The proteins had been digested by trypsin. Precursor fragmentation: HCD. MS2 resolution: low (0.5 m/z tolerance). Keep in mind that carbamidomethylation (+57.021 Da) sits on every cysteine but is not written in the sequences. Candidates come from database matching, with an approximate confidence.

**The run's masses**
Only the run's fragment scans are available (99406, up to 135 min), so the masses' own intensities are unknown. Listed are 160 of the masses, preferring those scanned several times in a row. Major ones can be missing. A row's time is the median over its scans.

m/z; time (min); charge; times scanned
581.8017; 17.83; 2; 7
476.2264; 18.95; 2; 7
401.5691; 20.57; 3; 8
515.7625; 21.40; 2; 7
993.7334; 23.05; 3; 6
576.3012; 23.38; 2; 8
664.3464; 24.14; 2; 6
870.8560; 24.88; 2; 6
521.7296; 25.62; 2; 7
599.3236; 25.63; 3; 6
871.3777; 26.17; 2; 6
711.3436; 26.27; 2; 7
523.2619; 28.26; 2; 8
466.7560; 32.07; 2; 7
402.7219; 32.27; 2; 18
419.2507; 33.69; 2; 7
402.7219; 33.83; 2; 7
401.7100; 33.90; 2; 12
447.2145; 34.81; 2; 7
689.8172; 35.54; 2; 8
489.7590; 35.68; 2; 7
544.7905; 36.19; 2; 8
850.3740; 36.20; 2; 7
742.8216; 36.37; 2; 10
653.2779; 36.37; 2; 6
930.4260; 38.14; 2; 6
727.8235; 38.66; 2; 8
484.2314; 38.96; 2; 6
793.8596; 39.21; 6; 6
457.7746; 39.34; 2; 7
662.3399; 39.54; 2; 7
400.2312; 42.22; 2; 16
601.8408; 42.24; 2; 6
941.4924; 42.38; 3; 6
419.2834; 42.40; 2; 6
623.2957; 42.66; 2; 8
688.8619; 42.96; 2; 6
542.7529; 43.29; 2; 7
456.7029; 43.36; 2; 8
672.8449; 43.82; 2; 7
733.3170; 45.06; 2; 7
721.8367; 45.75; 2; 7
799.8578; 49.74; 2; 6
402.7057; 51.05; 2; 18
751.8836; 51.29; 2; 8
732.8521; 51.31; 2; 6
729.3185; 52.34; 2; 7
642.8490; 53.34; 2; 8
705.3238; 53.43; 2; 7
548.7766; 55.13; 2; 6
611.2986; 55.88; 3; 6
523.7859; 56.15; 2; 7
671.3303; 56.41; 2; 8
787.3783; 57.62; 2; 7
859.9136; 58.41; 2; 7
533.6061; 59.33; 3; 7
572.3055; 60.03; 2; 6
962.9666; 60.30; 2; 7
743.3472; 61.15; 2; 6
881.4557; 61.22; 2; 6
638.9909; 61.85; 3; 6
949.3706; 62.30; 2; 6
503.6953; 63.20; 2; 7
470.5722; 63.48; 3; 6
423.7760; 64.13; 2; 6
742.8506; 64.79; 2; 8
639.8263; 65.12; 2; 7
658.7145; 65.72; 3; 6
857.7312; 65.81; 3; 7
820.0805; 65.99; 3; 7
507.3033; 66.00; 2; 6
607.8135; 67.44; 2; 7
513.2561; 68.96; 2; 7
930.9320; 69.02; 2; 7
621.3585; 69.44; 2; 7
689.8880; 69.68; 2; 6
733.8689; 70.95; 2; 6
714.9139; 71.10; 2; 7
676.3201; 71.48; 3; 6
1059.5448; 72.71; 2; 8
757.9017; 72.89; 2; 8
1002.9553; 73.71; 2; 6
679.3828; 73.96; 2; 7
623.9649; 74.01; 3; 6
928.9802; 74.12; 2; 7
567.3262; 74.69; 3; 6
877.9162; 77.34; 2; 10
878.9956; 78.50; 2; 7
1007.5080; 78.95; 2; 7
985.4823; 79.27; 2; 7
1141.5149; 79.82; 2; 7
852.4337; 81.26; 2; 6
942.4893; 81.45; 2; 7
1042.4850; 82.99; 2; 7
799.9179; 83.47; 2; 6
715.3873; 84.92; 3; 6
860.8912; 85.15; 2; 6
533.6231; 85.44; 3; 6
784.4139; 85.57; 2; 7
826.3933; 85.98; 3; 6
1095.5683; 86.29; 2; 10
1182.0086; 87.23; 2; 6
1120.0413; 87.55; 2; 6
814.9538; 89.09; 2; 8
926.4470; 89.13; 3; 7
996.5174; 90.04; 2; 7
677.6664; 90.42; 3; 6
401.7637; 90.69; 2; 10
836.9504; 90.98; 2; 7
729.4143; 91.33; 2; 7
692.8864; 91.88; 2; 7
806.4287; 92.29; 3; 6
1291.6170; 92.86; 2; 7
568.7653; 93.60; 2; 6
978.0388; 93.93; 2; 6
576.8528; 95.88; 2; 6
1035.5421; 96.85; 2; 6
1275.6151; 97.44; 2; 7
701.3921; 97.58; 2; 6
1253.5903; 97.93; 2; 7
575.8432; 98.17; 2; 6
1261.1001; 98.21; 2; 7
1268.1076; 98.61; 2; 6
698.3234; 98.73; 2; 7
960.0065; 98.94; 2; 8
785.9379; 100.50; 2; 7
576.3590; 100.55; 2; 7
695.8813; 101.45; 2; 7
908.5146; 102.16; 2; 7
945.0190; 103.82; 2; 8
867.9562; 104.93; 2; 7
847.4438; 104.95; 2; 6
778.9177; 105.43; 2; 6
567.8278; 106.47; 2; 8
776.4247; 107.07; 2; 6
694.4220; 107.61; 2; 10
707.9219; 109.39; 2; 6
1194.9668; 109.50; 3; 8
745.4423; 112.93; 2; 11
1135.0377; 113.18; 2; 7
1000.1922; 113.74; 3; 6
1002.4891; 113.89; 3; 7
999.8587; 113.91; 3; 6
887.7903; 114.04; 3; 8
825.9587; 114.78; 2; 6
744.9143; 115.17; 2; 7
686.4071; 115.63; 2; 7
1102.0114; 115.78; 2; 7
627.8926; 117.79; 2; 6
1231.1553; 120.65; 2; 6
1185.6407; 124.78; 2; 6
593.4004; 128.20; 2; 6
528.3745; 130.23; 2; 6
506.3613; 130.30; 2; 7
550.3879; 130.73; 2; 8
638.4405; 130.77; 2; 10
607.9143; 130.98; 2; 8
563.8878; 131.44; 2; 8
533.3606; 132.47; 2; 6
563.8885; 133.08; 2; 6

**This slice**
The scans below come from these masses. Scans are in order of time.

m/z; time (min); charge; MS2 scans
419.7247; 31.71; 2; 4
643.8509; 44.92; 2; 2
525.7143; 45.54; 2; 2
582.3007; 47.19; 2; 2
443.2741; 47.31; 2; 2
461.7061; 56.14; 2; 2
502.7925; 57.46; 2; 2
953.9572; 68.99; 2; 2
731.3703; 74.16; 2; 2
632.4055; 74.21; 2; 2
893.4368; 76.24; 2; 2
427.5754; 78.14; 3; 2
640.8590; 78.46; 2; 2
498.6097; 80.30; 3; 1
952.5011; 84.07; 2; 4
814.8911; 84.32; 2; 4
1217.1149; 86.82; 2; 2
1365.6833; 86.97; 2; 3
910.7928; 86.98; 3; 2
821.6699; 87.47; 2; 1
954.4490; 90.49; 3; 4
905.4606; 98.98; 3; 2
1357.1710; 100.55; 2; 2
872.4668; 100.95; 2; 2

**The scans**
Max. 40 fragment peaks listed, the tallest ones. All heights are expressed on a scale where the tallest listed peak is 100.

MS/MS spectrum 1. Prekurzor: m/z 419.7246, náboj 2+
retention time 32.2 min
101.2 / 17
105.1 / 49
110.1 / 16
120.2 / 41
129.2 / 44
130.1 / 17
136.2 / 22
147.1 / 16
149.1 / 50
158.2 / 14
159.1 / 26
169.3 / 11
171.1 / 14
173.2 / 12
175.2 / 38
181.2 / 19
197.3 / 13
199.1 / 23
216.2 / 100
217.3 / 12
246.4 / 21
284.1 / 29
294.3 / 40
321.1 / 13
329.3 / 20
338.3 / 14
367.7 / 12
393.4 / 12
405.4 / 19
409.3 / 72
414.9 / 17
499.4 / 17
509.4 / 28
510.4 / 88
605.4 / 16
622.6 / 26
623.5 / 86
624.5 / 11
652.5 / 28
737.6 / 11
Potential peptides:
- TNLTAYR (99%)
Fragment matches: 216.2 (b2), 510.4 (y4), 623.5 (y5), 409.3 (y3), 175.2 (y1), 199.1 (b2-NH3), 136.2 (immonium Y), 329.3 (b3), 605.4 (y5-H2O), 338.3 (y2), 158.2 (y1-NH3), 737.6 (y6), 624.5 (y5 iso1)

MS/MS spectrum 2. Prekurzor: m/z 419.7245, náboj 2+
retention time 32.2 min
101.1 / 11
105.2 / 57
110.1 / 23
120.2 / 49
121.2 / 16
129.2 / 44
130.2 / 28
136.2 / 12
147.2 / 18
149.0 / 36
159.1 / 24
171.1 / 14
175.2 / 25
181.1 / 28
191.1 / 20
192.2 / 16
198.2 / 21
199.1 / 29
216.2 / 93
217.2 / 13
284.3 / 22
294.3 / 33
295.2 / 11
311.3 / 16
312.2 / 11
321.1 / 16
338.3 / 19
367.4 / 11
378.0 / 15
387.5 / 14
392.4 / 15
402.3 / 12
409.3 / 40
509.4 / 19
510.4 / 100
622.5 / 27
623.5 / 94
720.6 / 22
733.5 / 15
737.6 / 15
Same precursor as scan 1 and at about the same time. Recurring here: that scan's b2, y1, y2, y3, y4 and y5.
Potential peptides:
- TNLTAYR (99%)
Fragment matches: 510.4 (y4), 623.5 (y5), 216.2 (b2), 409.3 (y3), 199.1 (b2-NH3), 175.2 (y1), 198.2 (b2-H2O), 338.3 (y2), 311.3 (b3-H2O), 136.2 (immonium Y)

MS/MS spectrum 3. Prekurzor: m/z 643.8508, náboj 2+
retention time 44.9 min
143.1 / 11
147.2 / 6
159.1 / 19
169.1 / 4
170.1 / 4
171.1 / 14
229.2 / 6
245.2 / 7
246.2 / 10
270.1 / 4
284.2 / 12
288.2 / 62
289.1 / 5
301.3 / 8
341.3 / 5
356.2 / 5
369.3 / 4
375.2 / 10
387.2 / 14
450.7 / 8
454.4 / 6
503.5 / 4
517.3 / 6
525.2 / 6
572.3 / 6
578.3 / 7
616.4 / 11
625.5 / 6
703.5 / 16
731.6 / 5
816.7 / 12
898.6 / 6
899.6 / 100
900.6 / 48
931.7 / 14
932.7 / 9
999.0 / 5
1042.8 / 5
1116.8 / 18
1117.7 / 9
Potential peptides:
- VAGQDLTVQEVK (99%)
Fragment matches: 1116.8 (y10), 703.5 (y6), 931.7 (y8), 171.1 (b2), 816.7 (y7), 143.1 (a2), 246.2 (y2), 375.2 (y3), 1117.7 (y10 iso1), 932.7 (y8 iso1), 229.2 (y2-NH3), 147.2 (y1), 454.4 (b5-NH3), 356.2 (b4), 503.5 (y4)

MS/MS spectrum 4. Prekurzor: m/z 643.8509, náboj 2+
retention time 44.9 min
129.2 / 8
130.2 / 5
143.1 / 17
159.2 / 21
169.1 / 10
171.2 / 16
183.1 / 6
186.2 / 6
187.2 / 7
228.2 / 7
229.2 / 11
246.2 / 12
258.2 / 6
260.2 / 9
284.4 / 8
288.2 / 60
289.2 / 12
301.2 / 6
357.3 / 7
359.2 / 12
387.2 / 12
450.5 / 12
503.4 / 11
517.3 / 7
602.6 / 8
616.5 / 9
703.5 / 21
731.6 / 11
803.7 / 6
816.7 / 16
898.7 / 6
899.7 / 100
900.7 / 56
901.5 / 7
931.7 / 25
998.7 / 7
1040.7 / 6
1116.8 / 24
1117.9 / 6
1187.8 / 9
Same precursor as scan 3 and at about the same time. The peaks in common include that scan's b2, y2, y4, y6, y7, y8 and y10.
Potential peptides:
- VAGQDLTVQEVK (99%)
Fragment matches: 931.7 (y8), 1116.8 (y10), 703.5 (y6), 143.1 (a2), 816.7 (y7), 171.2 (b2), 246.2 (y2), 503.4 (y4), 1187.8 (y11), 602.6 (y5), 129.2 (y1-H2O), 357.3 (y3-H2O), 228.2 (b3), 1117.9 (y10 iso1)

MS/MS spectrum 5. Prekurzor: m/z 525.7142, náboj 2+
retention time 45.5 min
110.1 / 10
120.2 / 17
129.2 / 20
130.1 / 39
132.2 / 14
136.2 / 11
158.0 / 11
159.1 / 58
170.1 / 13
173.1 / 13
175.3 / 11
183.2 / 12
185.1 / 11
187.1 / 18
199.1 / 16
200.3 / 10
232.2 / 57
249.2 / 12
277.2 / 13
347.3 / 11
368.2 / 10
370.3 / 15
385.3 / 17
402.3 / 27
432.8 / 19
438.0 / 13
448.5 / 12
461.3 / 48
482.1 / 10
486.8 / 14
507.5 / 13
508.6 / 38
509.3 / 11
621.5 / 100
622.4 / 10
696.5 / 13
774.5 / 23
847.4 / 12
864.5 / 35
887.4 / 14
Potential peptides: unassigned

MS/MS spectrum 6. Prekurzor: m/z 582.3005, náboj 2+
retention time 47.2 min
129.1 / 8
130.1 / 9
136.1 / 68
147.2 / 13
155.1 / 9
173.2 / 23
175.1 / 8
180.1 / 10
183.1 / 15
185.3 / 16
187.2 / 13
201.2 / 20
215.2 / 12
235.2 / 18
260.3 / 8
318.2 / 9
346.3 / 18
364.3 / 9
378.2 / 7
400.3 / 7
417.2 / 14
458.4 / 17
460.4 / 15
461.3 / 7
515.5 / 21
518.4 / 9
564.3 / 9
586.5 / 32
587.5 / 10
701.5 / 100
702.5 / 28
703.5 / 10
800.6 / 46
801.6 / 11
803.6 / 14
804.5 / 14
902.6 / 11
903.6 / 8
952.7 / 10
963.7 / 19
Potential peptides:
- EAYVDAGPTLK (99%)
Fragment matches: 701.5 (y7), 136.1 (immonium Y), 800.6 (y8), 586.5 (y6), 702.5 (y7 iso1), 173.2 (a2), 515.5 (y5), 201.2 (b2), 963.7 (y9), 346.3 (b3-H2O), 458.4 (y4), 183.1 (b2-H2O), 803.6 (b8), 147.2 (y1), 801.6 (y8 iso1), 587.5 (y6 iso1), 130.1 (y1-NH3), 364.3 (b3), 129.1 (y1-H2O), 260.3 (y2)

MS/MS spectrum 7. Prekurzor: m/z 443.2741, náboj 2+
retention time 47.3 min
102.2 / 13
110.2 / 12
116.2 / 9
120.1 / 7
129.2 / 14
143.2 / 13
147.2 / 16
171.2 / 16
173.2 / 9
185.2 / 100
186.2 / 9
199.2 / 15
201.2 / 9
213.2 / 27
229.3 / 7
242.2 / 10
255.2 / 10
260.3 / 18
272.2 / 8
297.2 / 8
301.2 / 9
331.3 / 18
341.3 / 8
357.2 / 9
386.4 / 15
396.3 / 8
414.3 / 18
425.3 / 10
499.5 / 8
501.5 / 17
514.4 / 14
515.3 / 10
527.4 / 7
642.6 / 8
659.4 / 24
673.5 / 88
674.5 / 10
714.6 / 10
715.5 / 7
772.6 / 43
Potential peptides:
- IVGDGIAIK (90%)
- SPSIQLIK (5%)
Different peptides fit this precursor.
Fragment matches for the first candidate: 185.2 (a2), 673.5 (y7), 772.6 (y8), 213.2 (b2), 260.3 (y2), 414.3 (a5), 331.3 (y3), 501.5 (y5), 147.2 (y1), 129.2 (y1-H2O), 674.5 (y7 iso1), 242.2 (a3 or y2-H2O), 527.4 (a6)

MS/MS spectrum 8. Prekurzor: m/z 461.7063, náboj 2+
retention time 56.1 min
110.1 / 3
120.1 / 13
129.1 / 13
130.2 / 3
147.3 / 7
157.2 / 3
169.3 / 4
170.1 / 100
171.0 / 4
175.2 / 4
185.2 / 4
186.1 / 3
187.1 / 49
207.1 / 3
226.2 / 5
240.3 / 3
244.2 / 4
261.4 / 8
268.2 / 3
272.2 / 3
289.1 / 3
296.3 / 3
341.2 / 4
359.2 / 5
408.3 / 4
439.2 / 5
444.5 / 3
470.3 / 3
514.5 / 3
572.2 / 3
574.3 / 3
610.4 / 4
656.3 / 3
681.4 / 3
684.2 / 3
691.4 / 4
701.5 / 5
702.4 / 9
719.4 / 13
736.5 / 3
Potential peptides: no peptide assigned

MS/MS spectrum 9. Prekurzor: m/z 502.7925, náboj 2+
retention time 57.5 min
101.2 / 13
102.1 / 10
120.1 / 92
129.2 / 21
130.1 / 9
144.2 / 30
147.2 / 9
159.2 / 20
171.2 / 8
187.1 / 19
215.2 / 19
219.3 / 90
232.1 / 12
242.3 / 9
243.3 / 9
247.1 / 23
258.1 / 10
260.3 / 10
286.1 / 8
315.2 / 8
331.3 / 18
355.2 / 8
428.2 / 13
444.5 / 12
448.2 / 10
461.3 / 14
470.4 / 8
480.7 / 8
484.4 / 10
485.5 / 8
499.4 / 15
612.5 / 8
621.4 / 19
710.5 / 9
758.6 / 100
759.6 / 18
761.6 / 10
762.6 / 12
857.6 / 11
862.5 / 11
Potential peptides:
- FVGEQIALK (99%)
Fragment matches: 758.6 (y7), 219.3 (a2), 247.1 (b2), 129.2 (y1-H2O), 331.3 (y3), 759.6 (y7 iso1), 444.5 (y4), 857.6 (y8), 260.3 (y2), 243.3 (y2-NH3), 147.2 (y1), 242.3 (y2-H2O), 286.1 (b3-H2O)

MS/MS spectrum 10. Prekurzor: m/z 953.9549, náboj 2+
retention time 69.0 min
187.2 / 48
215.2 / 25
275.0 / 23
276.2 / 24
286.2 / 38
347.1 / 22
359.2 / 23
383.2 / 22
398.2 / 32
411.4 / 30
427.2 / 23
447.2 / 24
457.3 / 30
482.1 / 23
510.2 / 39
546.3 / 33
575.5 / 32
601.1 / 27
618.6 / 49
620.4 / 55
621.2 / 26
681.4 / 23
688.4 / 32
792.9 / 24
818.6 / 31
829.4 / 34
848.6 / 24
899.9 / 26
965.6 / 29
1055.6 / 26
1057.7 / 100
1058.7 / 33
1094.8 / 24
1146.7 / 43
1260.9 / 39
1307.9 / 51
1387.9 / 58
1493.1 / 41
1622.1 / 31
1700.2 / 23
Potential peptides:
- TLAEGQN(deam)VEFEIQDGQK (20%)
- TLAEGQNVEFEIQ(deam)DGQK (15%)
The doubt is over which residue is modified.
Fragment matches for the first candidate: 1307.9 (y11), 187.2 (a2), 1493.1 (y13), 286.2 (b3), 575.5 (y5), 688.4 (y6), 1622.1 (y14), 215.2 (b2), 447.2 (y4)

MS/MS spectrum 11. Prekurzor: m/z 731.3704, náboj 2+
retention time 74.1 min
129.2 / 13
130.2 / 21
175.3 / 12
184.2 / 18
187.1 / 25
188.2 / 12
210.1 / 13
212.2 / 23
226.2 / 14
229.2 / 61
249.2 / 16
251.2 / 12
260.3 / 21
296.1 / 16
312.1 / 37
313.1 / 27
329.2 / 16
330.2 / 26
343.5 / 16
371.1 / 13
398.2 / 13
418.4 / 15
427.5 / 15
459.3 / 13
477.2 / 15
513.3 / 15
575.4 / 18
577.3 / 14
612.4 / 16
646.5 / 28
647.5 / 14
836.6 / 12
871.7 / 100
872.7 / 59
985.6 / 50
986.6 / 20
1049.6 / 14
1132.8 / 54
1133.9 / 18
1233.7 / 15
Potential peptides:
- NNTFNPQSLADLK (99%)
Fragment matches: 871.7 (y8), 229.2 (b2), 872.7 (y8 iso1), 1132.8 (y10), 985.6 (y9), 312.1 (b3-H2O), 646.5 (y6), 330.2 (b3), 212.2 (b2-NH3), 260.3 (y2), 130.2 (y1-NH3), 986.6 (y9 iso1), 1133.9 (y10 iso1), 1233.7 (y11), 427.5 (y8-H2O++), 477.2 (b4), 647.5 (y6 iso1), 129.2 (y1-H2O), 459.3 (b4-H2O)

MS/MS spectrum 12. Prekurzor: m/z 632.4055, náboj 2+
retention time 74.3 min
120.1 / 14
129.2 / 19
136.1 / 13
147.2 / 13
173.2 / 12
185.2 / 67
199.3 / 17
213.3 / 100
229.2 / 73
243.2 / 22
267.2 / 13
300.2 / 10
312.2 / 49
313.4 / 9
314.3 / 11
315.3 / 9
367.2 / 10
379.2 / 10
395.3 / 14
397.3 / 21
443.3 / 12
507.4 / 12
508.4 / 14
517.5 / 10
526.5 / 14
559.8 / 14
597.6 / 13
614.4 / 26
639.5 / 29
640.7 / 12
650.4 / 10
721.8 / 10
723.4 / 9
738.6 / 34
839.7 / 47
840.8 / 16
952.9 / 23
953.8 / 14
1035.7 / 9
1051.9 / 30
Potential peptides:
- LVVLTVNKPAPL (99%)
Fragment matches: 213.3 (b2), 229.2 (y2), 185.2 (a2), 312.2 (b3), 839.7 (y8), 738.6 (y7), 1051.9 (y10), 639.5 (y6), 952.9 (y9), 397.3 (y4), 840.8 (y8 iso1), 508.4 (b5-H2O or y5-NH3), 526.5 (b5), 953.8 (y9 iso1), 640.7 (y6 iso1), 507.4 (y5-H2O), 300.2 (y3), 379.2 (y4-H2O), 1035.7 (b10)

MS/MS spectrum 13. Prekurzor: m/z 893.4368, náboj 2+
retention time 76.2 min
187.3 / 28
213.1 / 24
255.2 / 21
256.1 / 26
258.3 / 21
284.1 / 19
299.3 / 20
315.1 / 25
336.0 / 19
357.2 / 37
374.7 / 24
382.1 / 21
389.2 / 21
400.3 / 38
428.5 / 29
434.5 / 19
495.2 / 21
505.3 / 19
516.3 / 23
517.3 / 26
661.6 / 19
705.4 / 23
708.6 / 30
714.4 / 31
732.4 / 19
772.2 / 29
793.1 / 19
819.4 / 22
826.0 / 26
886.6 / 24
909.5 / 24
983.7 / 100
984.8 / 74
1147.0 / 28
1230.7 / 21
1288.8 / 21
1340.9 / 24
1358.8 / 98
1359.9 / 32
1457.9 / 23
Potential peptides:
- AGLDAPDYPPEVLSGER (90%)
Fragment matches: 983.7 (y9), 1358.8 (y12), 984.8 (y9 iso1), 400.3 (a5), 357.2 (b4), 1359.9 (y12 iso1), 428.5 (b5), 1340.9 (y12-H2O), 886.6 (y8)

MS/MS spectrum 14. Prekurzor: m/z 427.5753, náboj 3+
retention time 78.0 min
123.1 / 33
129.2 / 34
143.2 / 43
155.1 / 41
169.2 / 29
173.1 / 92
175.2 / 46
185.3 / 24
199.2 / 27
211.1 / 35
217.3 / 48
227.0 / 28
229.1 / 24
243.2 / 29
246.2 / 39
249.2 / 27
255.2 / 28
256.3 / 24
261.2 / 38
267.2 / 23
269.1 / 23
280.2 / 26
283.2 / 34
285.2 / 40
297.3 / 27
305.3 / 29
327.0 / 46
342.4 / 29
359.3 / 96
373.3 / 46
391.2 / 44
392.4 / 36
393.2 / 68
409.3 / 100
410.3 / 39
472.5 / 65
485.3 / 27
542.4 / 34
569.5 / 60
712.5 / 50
Potential peptides:
- AAHFDLGPLLAR (99%)
Fragment matches: 409.3 (b4-H2O), 359.3 (y3), 472.5 (y4), 569.5 (y5), 712.5 (b7), 175.2 (y1), 143.2 (b2), 246.2 (y2), 410.3 (b4-H2O iso1), 542.4 (b5), 280.2 (b3)

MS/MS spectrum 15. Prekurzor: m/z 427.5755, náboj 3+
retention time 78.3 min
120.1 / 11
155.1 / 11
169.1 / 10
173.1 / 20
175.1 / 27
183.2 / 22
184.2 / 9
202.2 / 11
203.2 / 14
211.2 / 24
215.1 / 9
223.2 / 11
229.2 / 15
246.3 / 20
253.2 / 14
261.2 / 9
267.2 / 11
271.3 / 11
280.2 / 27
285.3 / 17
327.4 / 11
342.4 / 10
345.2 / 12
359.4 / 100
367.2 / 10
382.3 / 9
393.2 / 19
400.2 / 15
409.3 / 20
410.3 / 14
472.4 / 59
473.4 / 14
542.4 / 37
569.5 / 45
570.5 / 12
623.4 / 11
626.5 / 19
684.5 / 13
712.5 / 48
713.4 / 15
Same precursor as scan 14 and at about the same time. Recurring here: that scan's b3, b5, b7, y1, y2, y3, y4 and y5.
Potential peptides:
- AAHFDLGPLLAR (99%)
Fragment matches: 359.4 (y3), 472.4 (y4), 712.5 (b7), 569.5 (y5), 542.4 (b5), 280.2 (b3), 175.1 (y1), 409.3 (b4-H2O), 246.3 (y2), 626.5 (y6), 285.3 (y5++), 713.4 (b7 iso1), 473.4 (y4 iso1), 570.5 (y5 iso1), 120.1 (immonium F)

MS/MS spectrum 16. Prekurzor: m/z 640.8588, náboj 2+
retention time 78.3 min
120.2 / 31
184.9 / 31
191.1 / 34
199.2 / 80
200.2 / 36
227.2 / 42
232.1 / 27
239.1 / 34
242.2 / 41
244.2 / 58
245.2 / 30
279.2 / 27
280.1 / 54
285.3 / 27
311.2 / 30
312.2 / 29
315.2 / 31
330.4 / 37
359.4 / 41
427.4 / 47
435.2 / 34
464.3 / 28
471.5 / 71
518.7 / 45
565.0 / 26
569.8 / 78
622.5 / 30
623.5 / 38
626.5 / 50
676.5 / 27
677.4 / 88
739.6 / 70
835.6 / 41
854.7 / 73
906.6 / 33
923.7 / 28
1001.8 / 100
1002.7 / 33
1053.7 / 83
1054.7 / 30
The same neutral mass as scan 15, in a different charge state and at about the same time. Shared peaks include that scan's b3, y3 and y6.
Potential peptides:
- AAHFDLGPLLAR (99%)
Fragment matches: 1001.8 (y9), 854.7 (y8), 739.6 (y7), 280.1 (b3), 626.5 (y6), 427.4 (b4), 518.7 (b10++), 359.4 (y3), 1002.7 (y9 iso1), 120.2 (immonium F)

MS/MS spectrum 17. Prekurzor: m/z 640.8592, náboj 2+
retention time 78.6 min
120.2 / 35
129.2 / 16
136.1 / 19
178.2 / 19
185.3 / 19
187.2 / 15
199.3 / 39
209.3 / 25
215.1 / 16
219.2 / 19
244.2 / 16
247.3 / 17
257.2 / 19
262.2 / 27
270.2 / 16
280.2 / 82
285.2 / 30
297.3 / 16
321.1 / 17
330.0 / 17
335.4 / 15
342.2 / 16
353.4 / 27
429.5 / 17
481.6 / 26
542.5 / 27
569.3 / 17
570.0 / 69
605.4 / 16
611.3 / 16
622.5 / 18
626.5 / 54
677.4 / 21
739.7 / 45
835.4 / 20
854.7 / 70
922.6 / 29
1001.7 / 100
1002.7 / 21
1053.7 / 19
The same precursor as scan 16 and at about the same time. The peaks in common include that scan's b3, y6, y7, y8 and y9.
Potential peptides:
- AAHFDLGPLLAR (99%)
Fragment matches: 1001.7 (y9), 280.2 (b3), 854.7 (y8), 570.0 (y10++), 626.5 (y6), 739.7 (y7), 120.2 (immonium F), 922.6 (b9), 542.5 (b5), 262.2 (b3-H2O), 1002.7 (y9 iso1), 605.4 (y11++)

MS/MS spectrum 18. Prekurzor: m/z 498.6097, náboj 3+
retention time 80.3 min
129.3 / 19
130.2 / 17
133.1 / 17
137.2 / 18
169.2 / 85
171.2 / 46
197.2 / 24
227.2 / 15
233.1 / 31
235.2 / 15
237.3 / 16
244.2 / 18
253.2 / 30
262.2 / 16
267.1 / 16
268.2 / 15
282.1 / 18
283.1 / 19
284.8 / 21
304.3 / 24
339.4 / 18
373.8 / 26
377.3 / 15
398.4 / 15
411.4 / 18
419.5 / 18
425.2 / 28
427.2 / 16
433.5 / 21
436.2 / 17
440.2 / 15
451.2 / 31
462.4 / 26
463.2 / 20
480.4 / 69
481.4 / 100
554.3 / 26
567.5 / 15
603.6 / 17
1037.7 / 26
Potential peptides: no peptide assigned

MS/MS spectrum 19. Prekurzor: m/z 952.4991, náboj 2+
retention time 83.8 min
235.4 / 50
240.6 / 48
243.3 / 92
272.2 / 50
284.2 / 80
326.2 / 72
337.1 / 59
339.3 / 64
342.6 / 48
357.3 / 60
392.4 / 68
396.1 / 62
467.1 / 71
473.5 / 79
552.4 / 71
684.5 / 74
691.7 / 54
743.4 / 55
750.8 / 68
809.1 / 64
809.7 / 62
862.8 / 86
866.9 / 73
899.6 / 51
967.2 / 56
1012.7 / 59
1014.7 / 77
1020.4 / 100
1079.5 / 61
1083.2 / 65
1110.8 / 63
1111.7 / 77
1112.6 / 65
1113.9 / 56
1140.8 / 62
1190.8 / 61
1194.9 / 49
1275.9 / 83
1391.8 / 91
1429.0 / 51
Potential peptides: unknown

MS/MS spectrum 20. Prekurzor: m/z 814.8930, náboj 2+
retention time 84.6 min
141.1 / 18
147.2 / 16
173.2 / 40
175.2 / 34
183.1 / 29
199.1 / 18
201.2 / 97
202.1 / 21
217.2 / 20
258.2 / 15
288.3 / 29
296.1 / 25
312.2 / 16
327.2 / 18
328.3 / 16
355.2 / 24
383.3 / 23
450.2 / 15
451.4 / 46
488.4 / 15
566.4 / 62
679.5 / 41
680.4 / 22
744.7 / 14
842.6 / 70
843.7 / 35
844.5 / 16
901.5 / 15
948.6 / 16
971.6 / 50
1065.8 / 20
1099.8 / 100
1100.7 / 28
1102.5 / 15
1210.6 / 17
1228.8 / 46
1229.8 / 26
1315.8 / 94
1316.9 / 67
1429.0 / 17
Potential peptides:
- EALSEQEYLDYIR (99%)
Fragment matches: 1099.8 (y8), 201.2 (b2), 1315.8 (y10), 842.6 (y6), 1316.9 (y10 iso1), 566.4 (y4), 971.6 (y7), 1228.8 (y9), 451.4 (y3), 679.5 (y5), 173.2 (a2), 843.7 (y6 iso1), 175.2 (y1), 183.1 (b2-H2O), 288.3 (y2), 1100.7 (y8 iso1), 1229.8 (y9 iso1), 296.1 (b3-H2O), 383.3 (b4-H2O), 680.4 (y5 iso1), 1210.6 (y9-H2O)

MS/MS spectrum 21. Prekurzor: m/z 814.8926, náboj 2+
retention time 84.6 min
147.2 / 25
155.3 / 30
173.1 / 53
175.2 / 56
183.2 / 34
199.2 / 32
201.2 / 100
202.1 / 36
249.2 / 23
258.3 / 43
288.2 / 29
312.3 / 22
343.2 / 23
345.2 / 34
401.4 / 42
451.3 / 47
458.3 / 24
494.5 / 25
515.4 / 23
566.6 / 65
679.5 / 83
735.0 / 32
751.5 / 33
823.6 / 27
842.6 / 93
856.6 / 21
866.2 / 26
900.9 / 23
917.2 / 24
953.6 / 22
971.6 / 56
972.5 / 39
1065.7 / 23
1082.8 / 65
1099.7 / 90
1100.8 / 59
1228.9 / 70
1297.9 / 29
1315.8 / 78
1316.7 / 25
The same precursor as scan 20 and at about the same time. The peaks in common include scan 20's y3, y4, y5, y6, y7, y8, y9 and y10.
Potential peptides:
- EALSEQEYLDYIR (99%)
Fragment matches: 201.2 (b2), 842.6 (y6), 1099.7 (y8), 679.5 (y5), 1315.8 (y10), 1228.9 (y9), 566.6 (y4), 1100.8 (y8 iso1), 175.2 (y1), 971.6 (y7), 173.1 (a2), 451.3 (y3), 401.4 (b4), 972.5 (y7 iso1), 183.2 (b2-H2O), 288.2 (y2), 1297.9 (y10-H2O), 1316.7 (y10 iso1), 953.6 (y7-H2O)

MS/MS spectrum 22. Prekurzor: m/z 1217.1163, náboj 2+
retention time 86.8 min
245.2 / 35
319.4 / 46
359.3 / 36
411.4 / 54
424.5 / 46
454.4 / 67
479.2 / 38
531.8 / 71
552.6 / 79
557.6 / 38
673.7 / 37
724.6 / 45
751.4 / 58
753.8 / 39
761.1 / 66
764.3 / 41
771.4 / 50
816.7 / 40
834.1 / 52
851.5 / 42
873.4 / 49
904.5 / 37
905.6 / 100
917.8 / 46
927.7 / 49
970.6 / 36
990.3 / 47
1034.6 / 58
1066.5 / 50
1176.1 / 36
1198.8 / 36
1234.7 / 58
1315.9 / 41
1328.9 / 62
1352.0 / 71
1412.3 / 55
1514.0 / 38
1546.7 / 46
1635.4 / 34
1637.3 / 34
Potential peptides:
- AAIEAAGGTTELISLEPGEIQSM(ox)K with an M+1 precursor (35%)
Fragment matches: 905.6 (y8), 1234.7 (y11), 1034.6 (y9), 751.4 (y6), 1198.8 (b13)

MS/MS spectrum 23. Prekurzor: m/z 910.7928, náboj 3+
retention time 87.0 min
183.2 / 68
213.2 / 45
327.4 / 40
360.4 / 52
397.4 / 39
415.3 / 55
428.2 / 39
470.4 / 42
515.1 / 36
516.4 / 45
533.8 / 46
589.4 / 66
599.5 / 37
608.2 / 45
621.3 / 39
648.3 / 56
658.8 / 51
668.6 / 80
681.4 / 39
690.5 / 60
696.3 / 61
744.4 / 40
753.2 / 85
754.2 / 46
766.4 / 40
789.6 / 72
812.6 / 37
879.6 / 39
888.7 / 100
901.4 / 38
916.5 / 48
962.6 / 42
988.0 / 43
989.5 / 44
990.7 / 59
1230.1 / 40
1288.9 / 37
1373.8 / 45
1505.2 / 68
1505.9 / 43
Potential peptides:
- QNNLQDVDVSIPLGTM(ox)TVVTGPSGSGK (90%)
Fragment matches: 888.7 (y10), 753.2 (y16++), 789.6 (y9), 589.4 (y7), 690.5 (y8), 648.3 (y14++), 989.5 (y11), 470.4 (b4), 962.6 (b18-H2O++), 812.6 (b7)

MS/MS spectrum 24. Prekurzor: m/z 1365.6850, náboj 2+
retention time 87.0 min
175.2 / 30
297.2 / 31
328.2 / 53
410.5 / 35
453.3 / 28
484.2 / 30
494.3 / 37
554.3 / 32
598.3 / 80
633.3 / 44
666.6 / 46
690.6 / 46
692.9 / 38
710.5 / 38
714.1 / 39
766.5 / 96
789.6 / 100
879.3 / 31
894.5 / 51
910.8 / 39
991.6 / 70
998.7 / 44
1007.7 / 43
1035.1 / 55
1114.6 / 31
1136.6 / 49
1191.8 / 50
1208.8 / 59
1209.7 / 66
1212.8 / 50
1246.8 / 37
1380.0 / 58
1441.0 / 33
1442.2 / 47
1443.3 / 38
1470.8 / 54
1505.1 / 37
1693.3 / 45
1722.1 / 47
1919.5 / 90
Potential peptides:
- QNNLQDVDVSIPLGTM(ox)TVVTGPSGSGK (60%)
Fragment matches: 789.6 (y9), 598.3 (b5), 1209.7 (b11-NH3), 1208.8 (b11-H2O), 1136.6 (y12), 690.6 (y8), 1505.1 (y16), 453.3 (b4-NH3)

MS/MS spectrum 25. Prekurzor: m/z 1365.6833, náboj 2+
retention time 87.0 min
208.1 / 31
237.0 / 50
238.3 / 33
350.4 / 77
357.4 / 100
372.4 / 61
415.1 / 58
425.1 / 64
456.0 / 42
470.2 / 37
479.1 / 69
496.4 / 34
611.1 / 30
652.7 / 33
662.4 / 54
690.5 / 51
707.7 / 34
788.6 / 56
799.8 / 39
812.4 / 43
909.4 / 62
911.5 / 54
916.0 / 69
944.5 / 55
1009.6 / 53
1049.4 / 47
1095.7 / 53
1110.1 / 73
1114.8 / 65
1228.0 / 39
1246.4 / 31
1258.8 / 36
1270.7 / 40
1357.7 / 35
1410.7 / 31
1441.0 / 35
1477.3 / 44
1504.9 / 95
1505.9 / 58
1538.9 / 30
Same neutral mass as scan 23, at another charge and at about the same time. Recurring here: scan 23's b4, b7 and y8.
Potential peptides:
- QNNLQDVDVSIPLGTM(ox)TVVTGPSGSGK (60%)
Fragment matches: 357.4 (b3), 1504.9 (y16), 909.4 (b8-H2O), 1505.9 (y16 iso1), 1009.6 (b9-NH3 or y21++), 690.5 (y8), 812.4 (b7), 470.2 (b4)

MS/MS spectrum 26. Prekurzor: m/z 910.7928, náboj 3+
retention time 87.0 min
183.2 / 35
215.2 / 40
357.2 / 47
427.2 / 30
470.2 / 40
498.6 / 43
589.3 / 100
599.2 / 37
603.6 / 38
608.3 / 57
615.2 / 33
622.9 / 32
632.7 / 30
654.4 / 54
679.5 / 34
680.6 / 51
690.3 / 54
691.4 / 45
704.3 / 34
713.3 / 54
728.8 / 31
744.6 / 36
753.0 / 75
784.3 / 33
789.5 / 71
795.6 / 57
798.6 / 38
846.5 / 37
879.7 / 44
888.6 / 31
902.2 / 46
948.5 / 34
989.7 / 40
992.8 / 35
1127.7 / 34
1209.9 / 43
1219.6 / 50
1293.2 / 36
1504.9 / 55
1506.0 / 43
The same precursor as scan 23 and at about the same time. The peaks in common include that scan's b4, y7, y8, y9, y10, y11 and y16++.
Potential peptides:
- QNNLQDVDVSIPLGTM(ox)TVVTGPSGSGK (90%)
Fragment matches: 589.3 (y7), 753.0 (y16++), 789.5 (y9), 1504.9 (y16), 713.3 (b6), 690.3 (y8), 357.2 (b3), 1506.0 (y16 iso1), 989.7 (y11), 470.2 (b4), 215.2 (a2), 704.3 (y15++), 888.6 (y10)

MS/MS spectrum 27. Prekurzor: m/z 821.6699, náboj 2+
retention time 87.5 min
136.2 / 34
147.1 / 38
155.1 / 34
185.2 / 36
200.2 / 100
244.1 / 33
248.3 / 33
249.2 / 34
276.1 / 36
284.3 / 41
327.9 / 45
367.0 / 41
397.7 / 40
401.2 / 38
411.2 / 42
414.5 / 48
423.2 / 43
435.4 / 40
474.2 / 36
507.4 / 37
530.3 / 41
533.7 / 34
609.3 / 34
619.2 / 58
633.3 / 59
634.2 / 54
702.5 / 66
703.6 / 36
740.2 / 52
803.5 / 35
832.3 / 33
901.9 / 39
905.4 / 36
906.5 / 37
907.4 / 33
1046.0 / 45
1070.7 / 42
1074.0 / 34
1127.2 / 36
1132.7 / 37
Potential peptides: unidentified

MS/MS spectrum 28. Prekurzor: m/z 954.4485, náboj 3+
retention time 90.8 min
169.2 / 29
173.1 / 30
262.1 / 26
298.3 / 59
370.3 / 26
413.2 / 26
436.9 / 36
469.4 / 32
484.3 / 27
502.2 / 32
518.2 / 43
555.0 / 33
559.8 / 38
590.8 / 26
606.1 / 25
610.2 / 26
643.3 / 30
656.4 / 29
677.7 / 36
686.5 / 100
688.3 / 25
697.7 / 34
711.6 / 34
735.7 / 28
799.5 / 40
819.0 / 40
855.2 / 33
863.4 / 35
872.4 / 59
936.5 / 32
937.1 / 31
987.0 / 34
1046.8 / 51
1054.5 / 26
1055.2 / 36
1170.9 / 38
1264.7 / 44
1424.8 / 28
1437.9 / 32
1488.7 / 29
Potential peptides: not identified

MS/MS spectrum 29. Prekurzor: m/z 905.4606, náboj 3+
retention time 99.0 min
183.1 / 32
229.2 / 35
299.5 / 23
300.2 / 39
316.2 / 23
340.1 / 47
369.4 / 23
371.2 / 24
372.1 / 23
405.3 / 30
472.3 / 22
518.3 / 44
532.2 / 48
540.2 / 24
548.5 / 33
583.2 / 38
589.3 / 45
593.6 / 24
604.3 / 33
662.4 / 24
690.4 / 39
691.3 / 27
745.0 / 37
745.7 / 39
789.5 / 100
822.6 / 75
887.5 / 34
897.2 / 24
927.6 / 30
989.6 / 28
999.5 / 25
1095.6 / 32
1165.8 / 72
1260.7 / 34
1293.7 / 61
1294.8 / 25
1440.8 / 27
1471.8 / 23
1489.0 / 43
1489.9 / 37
Compared with scan 23, the neutral mass is about 16.00 Da lighter. The peaks in common include that scan's y7, y8, y9 and y11. Moved by the same mass, divided by the ion's charge: scan 23's y16++ to 745.0.
Potential peptides:
- QNNLQDVDVSIPLGTMTVVTGPSGSGK (90%)
Fragment matches: 789.5 (y9), 1293.7 (y26++), 532.2 (y6), 589.3 (y7), 1489.0 (y16), 690.4 (y8), 745.0 (y16++), 1489.9 (y16 iso1), 1095.6 (b10-H2O), 927.6 (b8), 989.6 (y11), 662.4 (b12++), 1471.8 (y16-NH3)

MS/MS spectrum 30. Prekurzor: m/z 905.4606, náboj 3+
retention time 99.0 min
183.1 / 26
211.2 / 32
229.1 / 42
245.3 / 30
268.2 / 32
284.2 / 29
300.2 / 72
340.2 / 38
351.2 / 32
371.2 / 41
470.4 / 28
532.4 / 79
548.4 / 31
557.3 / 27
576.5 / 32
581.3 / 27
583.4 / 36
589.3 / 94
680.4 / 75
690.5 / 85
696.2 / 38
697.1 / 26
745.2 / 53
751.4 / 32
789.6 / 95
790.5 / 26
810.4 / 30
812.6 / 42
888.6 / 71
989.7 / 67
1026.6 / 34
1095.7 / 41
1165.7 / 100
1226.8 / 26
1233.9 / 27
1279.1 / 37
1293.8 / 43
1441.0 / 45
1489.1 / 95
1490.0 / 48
Same precursor as scan 29 and at about the same time. Shared peaks include scan 29's y6, y7, y8, y9, y11, y16, y16++ and y26++.
Potential peptides:
- QNNLQDVDVSIPLGTMTVVTGPSGSGK (90%)
Fragment matches: 789.6 (y9), 1489.1 (y16), 589.3 (y7), 690.5 (y8), 532.4 (y6), 888.6 (y10), 989.7 (y11), 745.2 (y16++), 1490.0 (y16 iso1), 1293.8 (y26++), 812.6 (b7), 1095.7 (b10-H2O), 1026.6 (b9), 470.4 (b4), 581.3 (b5-NH3), 557.3 (b10++), 790.5 (y9 iso1), 1226.8 (b11)

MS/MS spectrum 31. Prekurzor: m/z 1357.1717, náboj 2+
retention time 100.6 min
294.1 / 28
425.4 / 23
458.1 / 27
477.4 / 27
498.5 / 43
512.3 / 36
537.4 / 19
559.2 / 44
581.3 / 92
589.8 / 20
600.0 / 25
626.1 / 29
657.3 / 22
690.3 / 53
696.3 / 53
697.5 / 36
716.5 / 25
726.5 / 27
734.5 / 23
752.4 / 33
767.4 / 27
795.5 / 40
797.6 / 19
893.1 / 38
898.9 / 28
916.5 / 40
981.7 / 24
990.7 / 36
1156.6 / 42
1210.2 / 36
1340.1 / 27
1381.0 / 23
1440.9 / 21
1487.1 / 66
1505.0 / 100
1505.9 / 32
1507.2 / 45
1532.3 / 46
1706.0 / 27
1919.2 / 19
Relative to scan 26, this peptide measures about 17.03 Da lighter. Shared peaks include scan 26's y8 and y16. Moved by the same mass: scan 26's b6 to 696.3.
Potential peptides:
- (pyro)-QNNLQDVDVSIPLGTM(ox)TVVTGPSGSGK (60%)
Fragment matches: 1505.0 (y16), 581.3 (b5), 696.3 (b6), 690.3 (y8), 795.5 (b7), 1505.9 (y16 iso1), 767.4 (a7), 425.4 (a4), 1919.2 (y20)

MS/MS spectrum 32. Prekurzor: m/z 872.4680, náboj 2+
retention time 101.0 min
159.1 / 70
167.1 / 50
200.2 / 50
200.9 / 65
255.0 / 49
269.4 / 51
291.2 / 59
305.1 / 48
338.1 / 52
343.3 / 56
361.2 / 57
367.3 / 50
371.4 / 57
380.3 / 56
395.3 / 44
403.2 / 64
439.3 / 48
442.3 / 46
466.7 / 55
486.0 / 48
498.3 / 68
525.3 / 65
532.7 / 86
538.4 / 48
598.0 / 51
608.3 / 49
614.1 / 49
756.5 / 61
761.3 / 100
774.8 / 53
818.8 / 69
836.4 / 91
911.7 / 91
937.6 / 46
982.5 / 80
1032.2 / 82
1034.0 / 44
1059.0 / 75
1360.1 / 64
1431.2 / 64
Potential peptides:
- EALAADDFPTQIALLR (90%)
Fragment matches: 911.7 (y8), 1059.0 (y9), 1431.2 (y13), 1360.1 (y12)

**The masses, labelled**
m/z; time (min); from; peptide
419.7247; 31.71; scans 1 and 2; TNLTAYR
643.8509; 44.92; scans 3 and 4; VAGQDLTVQEVK
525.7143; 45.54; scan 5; unassigned
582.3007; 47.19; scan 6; EAYVDAGPTLK
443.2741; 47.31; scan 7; IVGDGIAIK
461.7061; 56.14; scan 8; unassigned
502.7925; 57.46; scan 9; FVGEQIALK
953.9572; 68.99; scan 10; TLAEGQN(deam)VEFEIQDGQK (only a guess)
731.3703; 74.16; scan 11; NNTFNPQSLADLK
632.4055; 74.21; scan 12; LVVLTVNKPAPL
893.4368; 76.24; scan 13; AGLDAPDYPPEVLSGER
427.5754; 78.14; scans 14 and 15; AAHFDLGPLLAR
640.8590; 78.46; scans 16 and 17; AAHFDLGPLLAR
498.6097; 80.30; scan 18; unassigned
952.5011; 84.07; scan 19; unassigned
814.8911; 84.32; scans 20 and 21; EALSEQEYLDYIR
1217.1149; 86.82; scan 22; AAIEAAGGTTELISLEPGEIQSM(ox)K with an M+1 precursor (only a guess)
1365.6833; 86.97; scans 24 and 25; QNNLQDVDVSIPLGTM(ox)TVVTGPSGSGK (uncertain)
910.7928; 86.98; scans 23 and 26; QNNLQDVDVSIPLGTM(ox)TVVTGPSGSGK
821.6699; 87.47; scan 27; unassigned
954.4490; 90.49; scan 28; unassigned
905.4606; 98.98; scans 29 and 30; QNNLQDVDVSIPLGTMTVVTGPSGSGK
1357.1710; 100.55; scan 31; (pyro)-QNNLQDVDVSIPLGTM(ox)TVVTGPSGSGK (uncertain)
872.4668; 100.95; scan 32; EALAADDFPTQIALLR